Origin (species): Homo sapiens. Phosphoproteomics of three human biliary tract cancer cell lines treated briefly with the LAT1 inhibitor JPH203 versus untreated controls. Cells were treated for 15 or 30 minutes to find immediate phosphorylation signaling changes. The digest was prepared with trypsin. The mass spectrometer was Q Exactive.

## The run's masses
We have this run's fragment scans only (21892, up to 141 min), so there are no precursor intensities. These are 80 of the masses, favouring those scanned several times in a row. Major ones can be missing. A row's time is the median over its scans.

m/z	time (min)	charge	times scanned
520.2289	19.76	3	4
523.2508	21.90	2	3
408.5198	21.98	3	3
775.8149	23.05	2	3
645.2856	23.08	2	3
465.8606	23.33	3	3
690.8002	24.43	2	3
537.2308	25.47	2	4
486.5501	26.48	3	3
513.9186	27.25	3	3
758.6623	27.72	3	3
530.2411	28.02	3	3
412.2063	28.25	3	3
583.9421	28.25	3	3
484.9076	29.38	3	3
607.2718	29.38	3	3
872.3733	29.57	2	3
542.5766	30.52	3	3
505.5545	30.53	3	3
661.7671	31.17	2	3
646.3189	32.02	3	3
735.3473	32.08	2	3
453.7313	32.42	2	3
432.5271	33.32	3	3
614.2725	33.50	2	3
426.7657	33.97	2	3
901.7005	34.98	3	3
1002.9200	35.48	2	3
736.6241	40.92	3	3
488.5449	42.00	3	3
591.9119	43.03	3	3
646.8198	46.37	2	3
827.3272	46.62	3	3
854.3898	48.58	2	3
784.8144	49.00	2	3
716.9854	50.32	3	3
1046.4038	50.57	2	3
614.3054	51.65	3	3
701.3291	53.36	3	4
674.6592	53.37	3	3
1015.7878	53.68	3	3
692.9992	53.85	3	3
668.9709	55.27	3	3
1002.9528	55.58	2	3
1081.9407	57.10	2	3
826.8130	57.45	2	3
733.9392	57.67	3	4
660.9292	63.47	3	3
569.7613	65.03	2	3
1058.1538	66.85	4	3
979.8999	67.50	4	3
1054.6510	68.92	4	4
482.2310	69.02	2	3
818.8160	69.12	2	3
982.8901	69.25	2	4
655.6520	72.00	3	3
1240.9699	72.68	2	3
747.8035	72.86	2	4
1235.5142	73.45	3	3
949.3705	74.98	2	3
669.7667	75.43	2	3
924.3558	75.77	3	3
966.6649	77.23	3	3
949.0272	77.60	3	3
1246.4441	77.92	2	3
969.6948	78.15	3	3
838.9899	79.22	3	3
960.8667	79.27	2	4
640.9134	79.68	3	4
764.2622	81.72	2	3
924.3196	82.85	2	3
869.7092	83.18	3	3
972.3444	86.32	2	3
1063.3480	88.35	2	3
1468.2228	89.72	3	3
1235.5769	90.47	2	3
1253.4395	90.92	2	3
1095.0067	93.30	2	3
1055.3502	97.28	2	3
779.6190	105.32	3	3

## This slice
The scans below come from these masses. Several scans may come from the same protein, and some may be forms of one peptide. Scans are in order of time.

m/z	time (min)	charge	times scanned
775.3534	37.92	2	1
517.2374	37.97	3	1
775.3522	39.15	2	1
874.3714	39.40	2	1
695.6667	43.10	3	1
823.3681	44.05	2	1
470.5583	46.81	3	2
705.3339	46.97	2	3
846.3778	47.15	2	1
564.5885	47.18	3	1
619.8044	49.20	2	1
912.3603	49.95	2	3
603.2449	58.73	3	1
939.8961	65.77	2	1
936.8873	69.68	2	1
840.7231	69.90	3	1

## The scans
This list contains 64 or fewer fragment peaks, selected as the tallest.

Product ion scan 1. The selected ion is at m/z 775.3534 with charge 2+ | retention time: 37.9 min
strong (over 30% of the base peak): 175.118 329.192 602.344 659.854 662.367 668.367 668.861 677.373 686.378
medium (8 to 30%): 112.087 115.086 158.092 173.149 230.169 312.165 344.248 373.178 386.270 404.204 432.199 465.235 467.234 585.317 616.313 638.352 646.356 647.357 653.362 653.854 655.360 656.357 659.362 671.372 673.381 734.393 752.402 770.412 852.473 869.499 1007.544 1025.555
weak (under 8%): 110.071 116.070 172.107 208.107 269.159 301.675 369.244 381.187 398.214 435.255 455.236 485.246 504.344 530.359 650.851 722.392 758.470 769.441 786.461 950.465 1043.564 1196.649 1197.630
Proposed peptides:
  [+229.1629]-RTDALT[+79.9663]SS[+79.9663]PGR: 0.95
Fragment annotation: 175.118 -> y1; 329.192 -> y3; 386.270 -> b1; 602.344 -> b3; 673.381 -> b4; 786.461 -> b5; 158.092 -> y1-NH3; 312.165 -> y3-NH3; 398.214 -> y4-H3PO4; 485.246 -> y5-H3PO4; 585.317 -> b3-NH3; 656.357 -> b4-NH3; 769.441 -> b5-NH3; 869.499 -> b6-H3PO4; 435.255 -> b6-H3PO4²⁺; 758.470 -> a5; 112.087 -> R-NH3 immonium; 230.169 -> intact tag

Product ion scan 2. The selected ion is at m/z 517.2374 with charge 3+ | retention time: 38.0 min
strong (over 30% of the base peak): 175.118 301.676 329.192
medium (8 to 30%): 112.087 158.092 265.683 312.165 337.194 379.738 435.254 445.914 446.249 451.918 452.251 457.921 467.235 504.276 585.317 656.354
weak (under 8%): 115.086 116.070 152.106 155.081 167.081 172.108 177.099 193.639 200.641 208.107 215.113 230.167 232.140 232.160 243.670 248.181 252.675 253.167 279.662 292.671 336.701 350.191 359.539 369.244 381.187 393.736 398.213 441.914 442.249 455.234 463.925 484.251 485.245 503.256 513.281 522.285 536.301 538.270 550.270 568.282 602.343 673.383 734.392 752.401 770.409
The same neutral mass as scan 1, at another charge and at about the same time. Shared peaks include that scan's b3, b4, y1 and y3.
Proposed peptides:
  [+229.1629]-RTDALT[+79.9663]SS[+79.9663]PGR: 0.95
Fragment annotation: 175.118 -> y1; 232.140 -> y2; 329.192 -> y3; 193.639 -> b1²⁺; 602.343 -> b3; 301.676 -> b3²⁺; 673.383 -> b4; 337.194 -> b4²⁺; 393.736 -> b5²⁺; 158.092 -> y1-NH3; 215.113 -> y2-NH3; 312.165 -> y3-NH3; 398.213 -> y4-H3PO4; 485.245 -> y5-H3PO4; 585.317 -> b3-NH3; 292.671 -> b3-H2O²⁺; 656.354 -> b4-NH3; 435.254 -> b6-H3PO4²⁺; 155.081 -> PG internal; 112.087 -> R-NH3 immonium

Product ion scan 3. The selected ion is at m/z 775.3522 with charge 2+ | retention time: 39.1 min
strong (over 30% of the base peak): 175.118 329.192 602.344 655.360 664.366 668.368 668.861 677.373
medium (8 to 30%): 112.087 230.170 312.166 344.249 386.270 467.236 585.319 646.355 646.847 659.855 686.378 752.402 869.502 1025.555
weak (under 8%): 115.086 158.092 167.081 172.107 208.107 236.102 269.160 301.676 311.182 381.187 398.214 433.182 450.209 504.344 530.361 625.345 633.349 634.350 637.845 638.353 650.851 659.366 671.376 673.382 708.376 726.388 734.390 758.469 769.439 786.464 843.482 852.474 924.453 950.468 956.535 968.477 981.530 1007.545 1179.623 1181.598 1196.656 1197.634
Same neutral mass as scan 2, at another charge. A modification may sit on another residue here, which would move the fragments between the two sites. Recurring here: that scan's b3, b4, y1 and y3.
Proposed peptides:
  [+229.1629]-RTDALTS[+79.9663]S[+79.9663]PGR: 0.60
  [+229.1629]-RTDALT[+79.9663]SS[+79.9663]PGR: 0.40
Fragment annotation for the leading candidate: 175.118 -> y1; 329.192 -> y3; 386.270 -> b1; 602.344 -> b3; 673.382 -> b4; 786.464 -> b5; 158.092 -> y1-NH3; 311.182 -> y3-H2O; 312.166 -> y3-NH3; 398.214 -> y4-H3PO4; 585.319 -> b3-NH3; 769.439 -> b5-NH3; 869.502 -> b6-H2O; 956.535 -> b7-H3PO4; 758.469 -> a5; 112.087 -> R-NH3 immonium; 230.170 -> intact tag

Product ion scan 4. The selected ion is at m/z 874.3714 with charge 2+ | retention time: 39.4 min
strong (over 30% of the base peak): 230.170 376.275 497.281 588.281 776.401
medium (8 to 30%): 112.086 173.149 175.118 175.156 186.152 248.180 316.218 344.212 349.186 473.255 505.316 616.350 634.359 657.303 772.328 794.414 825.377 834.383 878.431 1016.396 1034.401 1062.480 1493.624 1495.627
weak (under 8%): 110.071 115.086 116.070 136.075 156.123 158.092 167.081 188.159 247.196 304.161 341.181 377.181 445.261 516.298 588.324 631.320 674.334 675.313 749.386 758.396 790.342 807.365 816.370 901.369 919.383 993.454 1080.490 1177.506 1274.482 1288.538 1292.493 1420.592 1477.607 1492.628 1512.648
Proposed peptides:
  [+229.1629]-NEDS[+79.9663]DEDEEK[+229.1629]: 0.99
Fragment annotation: 376.275 -> y1; 505.316 -> y2; 634.359 -> y3; 749.386 -> y4; 878.431 -> y5; 993.454 -> y6; 344.212 -> b1; 473.255 -> b2; 588.281 -> b3; 616.350 -> y3-H2O; 1062.480 -> y7-H3PO4; 1177.506 -> y8-H3PO4; 657.303 -> b4-H3PO4; 772.328 -> b5-H3PO4; 901.369 -> b6-H3PO4; 1016.396 -> b7-H3PO4; 1274.482 -> b9-H3PO4; 316.218 -> a1; 445.261 -> a2; 825.377 -> p-H3PO4²⁺; 230.170 -> intact tag

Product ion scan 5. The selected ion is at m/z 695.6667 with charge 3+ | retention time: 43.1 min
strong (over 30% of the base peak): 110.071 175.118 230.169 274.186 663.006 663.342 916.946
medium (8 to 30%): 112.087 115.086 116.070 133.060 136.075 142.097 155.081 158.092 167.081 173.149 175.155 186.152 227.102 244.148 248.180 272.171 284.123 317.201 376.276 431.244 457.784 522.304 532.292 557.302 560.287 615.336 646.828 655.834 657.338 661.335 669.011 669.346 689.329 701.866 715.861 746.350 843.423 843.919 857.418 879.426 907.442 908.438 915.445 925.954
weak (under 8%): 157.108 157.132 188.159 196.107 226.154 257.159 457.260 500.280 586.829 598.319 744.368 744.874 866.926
Proposed peptides:
  [+229.1629]-SNEEGS[+79.9663]EEK[+229.1629]GPEVR: 0.99
Fragment annotation: 175.118 -> y1; 274.186 -> y2; 500.280 -> y4; 557.302 -> y5; 457.784 -> y6²⁺; 522.304 -> y7²⁺; 586.829 -> y8²⁺; 317.201 -> b1; 431.244 -> b2; 560.287 -> b3; 689.329 -> b4; 746.350 -> b5; 157.108 -> y1-H2O; 158.092 -> y1-NH3; 257.159 -> y2-NH3; 715.861 -> b9-H3PO4²⁺; 744.368 -> b10-H3PO4²⁺; 857.418 -> b12-H3PO4²⁺; 532.292 -> a3; 661.335 -> a4; 663.006 -> p-H3PO4³⁺; 284.123 -> GPE internal; 112.087 -> R-NH3 immonium; 230.169 -> intact tag; 663.342 -> p-H3PO4³⁺ M+1; 744.874 -> b10-H3PO4²⁺ M+1

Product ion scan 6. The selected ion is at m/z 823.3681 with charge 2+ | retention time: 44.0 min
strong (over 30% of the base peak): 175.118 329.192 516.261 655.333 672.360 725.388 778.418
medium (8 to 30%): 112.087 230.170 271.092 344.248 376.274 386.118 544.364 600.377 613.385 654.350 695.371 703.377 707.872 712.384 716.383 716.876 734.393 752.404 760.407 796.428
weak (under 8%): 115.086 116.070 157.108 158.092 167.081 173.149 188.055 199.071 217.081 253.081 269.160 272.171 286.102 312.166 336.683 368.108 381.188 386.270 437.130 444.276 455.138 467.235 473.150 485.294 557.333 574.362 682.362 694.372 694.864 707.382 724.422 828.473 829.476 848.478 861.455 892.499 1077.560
Proposed peptides:
  [+229.1629]-RGNDPLTS[+79.9663]S[+79.9663]PGR: 0.40
  [+229.1629]-RGNDPLT[+79.9663]SS[+79.9663]PGR: 0.40
Fragment annotation for the leading candidate: 175.118 -> y1; 329.192 -> y3; 386.270 -> b1; 557.333 -> b3; 672.360 -> b4; 157.108 -> y1-H2O; 158.092 -> y1-NH3; 312.166 -> y3-NH3; 654.350 -> b4-H2O; 655.333 -> b4-NH3; 112.087 -> R-NH3 immonium; 230.170 -> intact tag

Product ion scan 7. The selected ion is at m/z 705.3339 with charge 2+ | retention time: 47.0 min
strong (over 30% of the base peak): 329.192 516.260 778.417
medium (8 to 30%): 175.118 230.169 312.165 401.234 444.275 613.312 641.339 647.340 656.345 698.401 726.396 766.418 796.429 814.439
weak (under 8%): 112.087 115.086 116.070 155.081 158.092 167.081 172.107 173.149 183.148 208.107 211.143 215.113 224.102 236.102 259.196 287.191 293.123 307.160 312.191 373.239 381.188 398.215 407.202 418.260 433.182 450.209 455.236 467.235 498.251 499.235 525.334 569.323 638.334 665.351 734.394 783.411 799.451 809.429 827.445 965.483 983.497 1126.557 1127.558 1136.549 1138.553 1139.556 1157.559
Proposed peptides:
  [+229.1629]-GNDPLTSS[+79.9663]PGR: 0.95
Fragment annotation: 175.118 -> y1; 329.192 -> y3; 287.191 -> b1; 401.234 -> b2; 516.260 -> b3; 613.312 -> b4; 726.396 -> b5; 827.445 -> b6; 158.092 -> y1-NH3; 215.113 -> y2-NH3; 312.165 -> y3-NH3; 398.215 -> y4-H3PO4; 796.429 -> y8-H3PO4; 498.251 -> b3-H2O; 499.235 -> b3-NH3; 809.429 -> b6-H2O; 983.497 -> b8-H3PO4; 259.196 -> a1; 373.239 -> a2; 698.401 -> a5; 799.451 -> a6; 656.345 -> p-H3PO4²⁺; 155.081 -> PG internal; 183.148 -> PL-CO internal; 211.143 -> PL internal; 312.191 -> PLT internal; 112.087 -> R-NH3 immonium; 230.169 -> intact tag

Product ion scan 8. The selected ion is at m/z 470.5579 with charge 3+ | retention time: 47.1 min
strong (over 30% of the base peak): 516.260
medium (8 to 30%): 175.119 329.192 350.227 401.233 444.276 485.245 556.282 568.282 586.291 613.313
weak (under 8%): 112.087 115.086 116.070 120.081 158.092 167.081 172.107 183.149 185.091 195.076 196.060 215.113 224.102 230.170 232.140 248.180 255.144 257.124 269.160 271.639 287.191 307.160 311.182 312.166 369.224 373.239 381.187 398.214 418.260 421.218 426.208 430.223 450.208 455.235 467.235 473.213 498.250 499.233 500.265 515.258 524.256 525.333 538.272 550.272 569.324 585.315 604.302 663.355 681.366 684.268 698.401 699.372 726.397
The same neutral mass as scan 7, in a different charge state and at about the same time. Shared peaks include that scan's b1, b2, b3, b4, b5, y1 and y3.
Proposed peptides:
  [+229.1629]-GNDPLTSS[+79.9663]PGR: 0.95
Fragment annotation: 175.119 -> y1; 232.140 -> y2; 329.192 -> y3; 684.268 -> y6; 287.191 -> b1; 401.233 -> b2; 516.260 -> b3; 613.313 -> b4; 726.397 -> b5; 158.092 -> y1-NH3; 215.113 -> y2-NH3; 311.182 -> y3-H2O; 312.166 -> y3-NH3; 398.214 -> y4-H3PO4; 485.245 -> y5-H3PO4; 586.291 -> y6-H3PO4; 699.372 -> y7-H3PO4; 498.250 -> b3-H2O; 499.233 -> b3-NH3; 373.239 -> a2; 585.315 -> a4; 698.401 -> a5; 112.087 -> R-NH3 immonium; 230.170 -> intact tag

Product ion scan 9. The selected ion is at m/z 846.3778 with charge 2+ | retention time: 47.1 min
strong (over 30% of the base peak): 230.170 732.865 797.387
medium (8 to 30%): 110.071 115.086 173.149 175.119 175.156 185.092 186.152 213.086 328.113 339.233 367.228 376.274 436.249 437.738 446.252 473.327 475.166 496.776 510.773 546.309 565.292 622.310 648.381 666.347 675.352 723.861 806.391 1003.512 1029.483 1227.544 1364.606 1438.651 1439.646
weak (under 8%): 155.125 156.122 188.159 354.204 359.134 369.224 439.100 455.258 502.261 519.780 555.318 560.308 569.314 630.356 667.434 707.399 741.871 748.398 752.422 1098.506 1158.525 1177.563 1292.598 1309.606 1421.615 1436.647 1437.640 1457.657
Proposed peptides:
  [+229.1629]-HS[+79.9663]EGLREVPDDE: 0.99
Fragment annotation: 475.166 -> y4; 1029.483 -> y9; 1158.525 -> y10; 367.228 -> b1; 1227.544 -> y11-H3PO4; 436.249 -> b2-H3PO4; 565.292 -> b3-H3PO4; 622.310 -> b4-H3PO4; 446.252 -> b6-H3PO4²⁺; 510.773 -> b7-H3PO4²⁺; 560.308 -> b8-H3PO4²⁺; 666.347 -> b10-H3PO4²⁺; 723.861 -> b11-H3PO4²⁺; 339.233 -> a1; 797.387 -> p-H3PO4²⁺; 328.113 -> PDD internal; 110.071 -> H immonium; 230.170 -> intact tag

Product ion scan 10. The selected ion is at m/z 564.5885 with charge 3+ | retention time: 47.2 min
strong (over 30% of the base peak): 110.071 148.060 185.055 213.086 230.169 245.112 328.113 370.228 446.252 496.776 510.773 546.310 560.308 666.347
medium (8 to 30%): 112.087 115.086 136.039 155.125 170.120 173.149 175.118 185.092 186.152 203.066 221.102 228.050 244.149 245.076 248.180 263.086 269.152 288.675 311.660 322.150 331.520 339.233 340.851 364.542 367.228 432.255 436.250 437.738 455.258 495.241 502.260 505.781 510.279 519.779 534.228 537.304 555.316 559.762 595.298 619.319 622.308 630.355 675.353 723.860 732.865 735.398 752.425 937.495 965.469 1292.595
Proposed peptides:
  [+229.1629]-HS[+79.9663]EGLREVPDDE: 0.99
Fragment annotation: 148.060 -> y1; 263.086 -> y2; 367.228 -> b1; 534.228 -> b2; 495.241 -> b6²⁺; 559.762 -> b7²⁺; 245.076 -> y2-H2O; 436.250 -> b2-H3PO4; 622.308 -> b4-H3PO4; 311.660 -> b4-H3PO4²⁺; 735.398 -> b5-H3PO4; 446.252 -> b6-H3PO4²⁺; 510.773 -> b7-H3PO4²⁺; 560.308 -> b8-H3PO4²⁺; 666.347 -> b10-H3PO4²⁺; 723.860 -> b11-H3PO4²⁺; 339.233 -> a1; 328.113 -> PDD internal; 110.071 -> H immonium; 112.087 -> R-NH3 immonium; 230.169 -> intact tag

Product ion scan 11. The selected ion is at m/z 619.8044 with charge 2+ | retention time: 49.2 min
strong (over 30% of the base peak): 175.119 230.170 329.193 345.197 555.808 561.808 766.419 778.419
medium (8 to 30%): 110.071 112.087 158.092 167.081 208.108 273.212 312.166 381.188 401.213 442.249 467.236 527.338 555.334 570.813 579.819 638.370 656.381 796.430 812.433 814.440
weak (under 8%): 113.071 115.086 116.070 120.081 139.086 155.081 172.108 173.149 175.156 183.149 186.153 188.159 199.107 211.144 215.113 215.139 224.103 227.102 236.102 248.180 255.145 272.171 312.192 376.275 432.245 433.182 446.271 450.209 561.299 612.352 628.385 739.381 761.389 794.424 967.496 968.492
Compared with scan 8, this peptide measures about 171.06 Da lighter. Recurring here: that scan's y1 and y3. Moved by the same mass: that scan's b3 to 345.197 (b1 here), b4 to 442.249 (b2 here), b5 to 555.334 (b3 here).
Proposed peptides:
  [+229.1629]-DPLTSS[+79.9663]PGR: 0.85
  [+229.1629]-DPLTS[+79.9663]SPGR: 0.10
Fragment annotation for the leading candidate: 175.119 -> y1; 329.193 -> y3; 345.197 -> b1; 442.249 -> b2; 555.334 -> b3; 656.381 -> b4; 158.092 -> y1-NH3; 215.113 -> y2-NH3; 312.166 -> y3-NH3; 796.430 -> y8-H3PO4; 638.370 -> b4-H2O; 812.433 -> b6-H3PO4; 527.338 -> a3; 628.385 -> a4; 570.813 -> p-H3PO4²⁺; 155.081 -> PG internal; 183.149 -> PL-CO internal; 211.144 -> PL internal; 215.139 -> LT internal; 312.192 -> PLT internal; 112.087 -> R-NH3 immonium; 230.170 -> intact tag

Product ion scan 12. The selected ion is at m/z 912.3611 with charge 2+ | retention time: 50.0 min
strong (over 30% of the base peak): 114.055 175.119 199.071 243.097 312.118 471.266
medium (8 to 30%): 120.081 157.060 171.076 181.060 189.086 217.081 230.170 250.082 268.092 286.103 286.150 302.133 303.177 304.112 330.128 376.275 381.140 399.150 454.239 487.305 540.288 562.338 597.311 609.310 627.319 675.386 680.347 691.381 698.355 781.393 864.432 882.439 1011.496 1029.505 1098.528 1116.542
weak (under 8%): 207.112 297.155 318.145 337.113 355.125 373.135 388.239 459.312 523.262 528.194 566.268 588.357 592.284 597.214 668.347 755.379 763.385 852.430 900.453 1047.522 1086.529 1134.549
Proposed peptides:
  [+42.0106]-AESSESFTM[+15.9949]ASS[+79.9663]PAQR: 0.95
Fragment annotation: 175.119 -> y1; 303.177 -> y2; 471.266 -> y4; 114.055 -> b1; 243.097 -> b2; 330.128 -> b3; 286.150 -> y2-NH3; 454.239 -> y4-NH3; 540.288 -> y5-H3PO4; 627.319 -> y6-H3PO4; 698.355 -> y7-H3PO4; 312.118 -> b3-H2O; 399.150 -> b4-H2O; 528.194 -> b5-H2O; 302.133 -> a3; 189.086 -> ES-CO internal; 199.071 -> ES-H2O internal; 217.081 -> ES internal; 286.103 -> ESS-H2O internal; 297.155 -> PAQ internal; 304.112 -> ESS internal; 120.081 -> F immonium

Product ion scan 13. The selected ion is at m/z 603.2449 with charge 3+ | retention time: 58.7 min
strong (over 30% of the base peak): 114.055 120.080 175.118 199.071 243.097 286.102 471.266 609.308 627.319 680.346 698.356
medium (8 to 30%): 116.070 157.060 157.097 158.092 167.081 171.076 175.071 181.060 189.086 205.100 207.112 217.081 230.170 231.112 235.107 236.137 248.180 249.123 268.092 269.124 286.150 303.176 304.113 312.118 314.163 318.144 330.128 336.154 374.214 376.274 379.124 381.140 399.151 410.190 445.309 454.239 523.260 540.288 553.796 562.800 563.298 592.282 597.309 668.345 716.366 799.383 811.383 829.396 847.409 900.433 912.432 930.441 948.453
Against scan 12, the neutral mass is about 15.99 Da lighter. The peaks in common include that scan's b1, b2, b3, y1, y2 and y4.
Proposed peptides:
  [+42.0106]-AESSESFTMASS[+79.9663]PAQR: 0.95
Fragment annotation: 175.118 -> y1; 303.176 -> y2; 374.214 -> y3; 471.266 -> y4; 236.137 -> y4²⁺; 114.055 -> b1; 243.097 -> b2; 330.128 -> b3; 158.092 -> y1-NH3; 286.150 -> y2-NH3; 454.239 -> y4-NH3; 540.288 -> y5-H3PO4; 627.319 -> y6-H3PO4; 314.163 -> y6-H3PO4²⁺; 698.356 -> y7-H3PO4; 829.396 -> y8-H3PO4; 930.441 -> y9-H3PO4; 312.118 -> b3-H2O; 399.151 -> b4-H2O; 157.060 -> SS-H2O internal; 175.071 -> SS internal; 189.086 -> ES-CO internal; 199.071 -> ES-H2O internal; 207.112 -> SF-CO internal; 217.081 -> ES internal; 231.112 -> FT-H2O internal; 235.107 -> SF internal; 249.123 -> FT internal; 286.102 -> ESS-H2O internal; 304.113 -> ESS internal; 318.144 -> SFT-H2O internal; 336.154 -> SFT internal; 120.080 -> F immonium

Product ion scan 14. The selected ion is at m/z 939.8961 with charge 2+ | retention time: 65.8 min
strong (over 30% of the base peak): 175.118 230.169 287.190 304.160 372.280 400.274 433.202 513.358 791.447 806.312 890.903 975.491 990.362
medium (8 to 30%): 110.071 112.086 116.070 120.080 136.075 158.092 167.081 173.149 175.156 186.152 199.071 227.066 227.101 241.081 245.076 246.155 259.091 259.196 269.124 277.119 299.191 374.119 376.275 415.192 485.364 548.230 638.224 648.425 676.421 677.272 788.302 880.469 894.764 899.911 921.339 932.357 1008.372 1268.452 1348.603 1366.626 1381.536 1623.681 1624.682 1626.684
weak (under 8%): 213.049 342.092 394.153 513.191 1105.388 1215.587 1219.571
Proposed peptides:
  [+229.1629]-GLLYDS[+79.9663]DEEDEER: 0.99
Fragment annotation: 175.118 -> y1; 304.160 -> y2; 433.202 -> y3; 548.230 -> y4; 677.272 -> y5; 806.312 -> y6; 921.339 -> y7; 287.190 -> b1; 400.274 -> b2; 513.358 -> b3; 676.421 -> b4; 791.447 -> b5; 158.092 -> y1-NH3; 415.192 -> y3-H2O; 788.302 -> y6-H2O; 990.362 -> y8-H3PO4; 1105.388 -> y9-H3PO4; 1268.452 -> y10-H3PO4; 1381.536 -> y11-H3PO4; 975.491 -> b7-H3PO4; 1348.603 -> b10-H3PO4; 259.196 -> a1; 372.280 -> a2; 485.364 -> a3; 648.425 -> a4; 890.903 -> p-H3PO4²⁺; 227.066 -> DE-H2O internal; 241.081 -> EE-H2O internal; 245.076 -> DE internal; 259.091 -> EE internal; 374.119 -> DEE internal; 112.086 -> R-NH3 immonium; 136.075 -> Y immonium; 230.169 -> intact tag

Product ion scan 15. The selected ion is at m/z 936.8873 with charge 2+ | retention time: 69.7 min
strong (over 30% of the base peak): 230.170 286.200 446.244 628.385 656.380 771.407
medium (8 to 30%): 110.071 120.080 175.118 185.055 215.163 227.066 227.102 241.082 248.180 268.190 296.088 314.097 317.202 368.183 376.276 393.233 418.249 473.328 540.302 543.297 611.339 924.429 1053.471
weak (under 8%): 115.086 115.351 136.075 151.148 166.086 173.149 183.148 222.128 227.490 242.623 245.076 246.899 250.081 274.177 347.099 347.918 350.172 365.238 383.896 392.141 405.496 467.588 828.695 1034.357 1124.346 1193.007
Proposed peptides: unknown

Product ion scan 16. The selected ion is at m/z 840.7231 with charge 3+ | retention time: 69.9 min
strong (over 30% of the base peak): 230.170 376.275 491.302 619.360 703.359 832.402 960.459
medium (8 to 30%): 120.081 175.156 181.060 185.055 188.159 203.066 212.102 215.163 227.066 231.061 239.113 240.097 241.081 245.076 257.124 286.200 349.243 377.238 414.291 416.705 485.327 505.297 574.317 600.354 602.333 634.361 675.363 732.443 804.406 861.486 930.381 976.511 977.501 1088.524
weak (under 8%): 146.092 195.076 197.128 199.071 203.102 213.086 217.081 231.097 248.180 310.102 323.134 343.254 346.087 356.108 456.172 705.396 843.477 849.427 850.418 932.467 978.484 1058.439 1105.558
Proposed peptides:
  [+229.1629]-FQS[+79.9663]EEQQQTEDELQDK[+229.1629]: 0.99
Fragment annotation: 376.275 -> y1; 491.302 -> y2; 619.360 -> y3; 732.443 -> y4; 861.486 -> y5; 976.511 -> y6; 1105.558 -> y7; 377.238 -> b1; 505.297 -> b2; 930.381 -> b5; 1058.439 -> b6; 602.333 -> y3-NH3; 843.477 -> y5-H2O; 574.317 -> b3-H3PO4; 703.359 -> b4-H3PO4; 832.402 -> b5-H3PO4; 960.459 -> b6-H3PO4; 1088.524 -> b7-H3PO4; 349.243 -> a1; 203.102 -> TE-CO internal; 213.086 -> TE-H2O internal; 217.081 -> ED-CO internal; 227.066 -> ED-H2O internal; 231.097 -> TE internal; 245.076 -> ED internal; 257.124 -> QQ internal; 120.081 -> F immonium; 230.170 -> intact tag

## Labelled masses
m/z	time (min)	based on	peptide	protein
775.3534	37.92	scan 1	[+229.1629]-RTDALT[+79.9663]SS[+79.9663]PGR	MCM2
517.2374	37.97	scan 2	[+229.1629]-RTDALT[+79.9663]SS[+79.9663]PGR	MCM2
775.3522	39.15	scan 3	[+229.1629]-RTDALTS[+79.9663]S[+79.9663]PGR (site uncertain)	MCM2
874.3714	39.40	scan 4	[+229.1629]-NEDS[+79.9663]DEDEEK[+229.1629]	CSTF3
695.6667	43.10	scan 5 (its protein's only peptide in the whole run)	[+229.1629]-SNEEGS[+79.9663]EEK[+229.1629]GPEVR	SFN (rests on one peptide)
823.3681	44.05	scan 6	[+229.1629]-RGNDPLTS[+79.9663]S[+79.9663]PGR (site uncertain)	MCM2
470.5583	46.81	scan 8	[+229.1629]-GNDPLTSS[+79.9663]PGR	MCM2
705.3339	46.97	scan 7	[+229.1629]-GNDPLTSS[+79.9663]PGR	MCM2
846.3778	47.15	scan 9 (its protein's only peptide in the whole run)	[+229.1629]-HS[+79.9663]EGLREVPDDE	MEAK7 (rests on one peptide)
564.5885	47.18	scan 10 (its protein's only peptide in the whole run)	[+229.1629]-HS[+79.9663]EGLREVPDDE	MEAK7 (rests on one peptide)
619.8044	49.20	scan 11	[+229.1629]-DPLTSS[+79.9663]PGR (site uncertain)	MCM2
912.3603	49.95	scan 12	[+42.0106]-AESSESFTM[+15.9949]ASS[+79.9663]PAQR	MCM2
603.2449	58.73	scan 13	[+42.0106]-AESSESFTMASS[+79.9663]PAQR	MCM2
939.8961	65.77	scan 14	[+229.1629]-GLLYDS[+79.9663]DEEDEER	MCM2
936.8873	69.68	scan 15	unassigned	-
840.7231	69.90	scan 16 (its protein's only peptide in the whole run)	[+229.1629]-FQS[+79.9663]EEQQQTEDELQDK[+229.1629]	CSN2 of Bos taurus, a contaminant (rests on one peptide)

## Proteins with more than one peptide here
- Scans 1, 2, 3, 6, 7, 8, 11, 12, 13 and 14: 6 peptides of DNA replication licensing factor MCM2 (MCM2, P49736). These scans cover residues 2-17, 19-30, 34-44 and 134-146 of its 904 residues.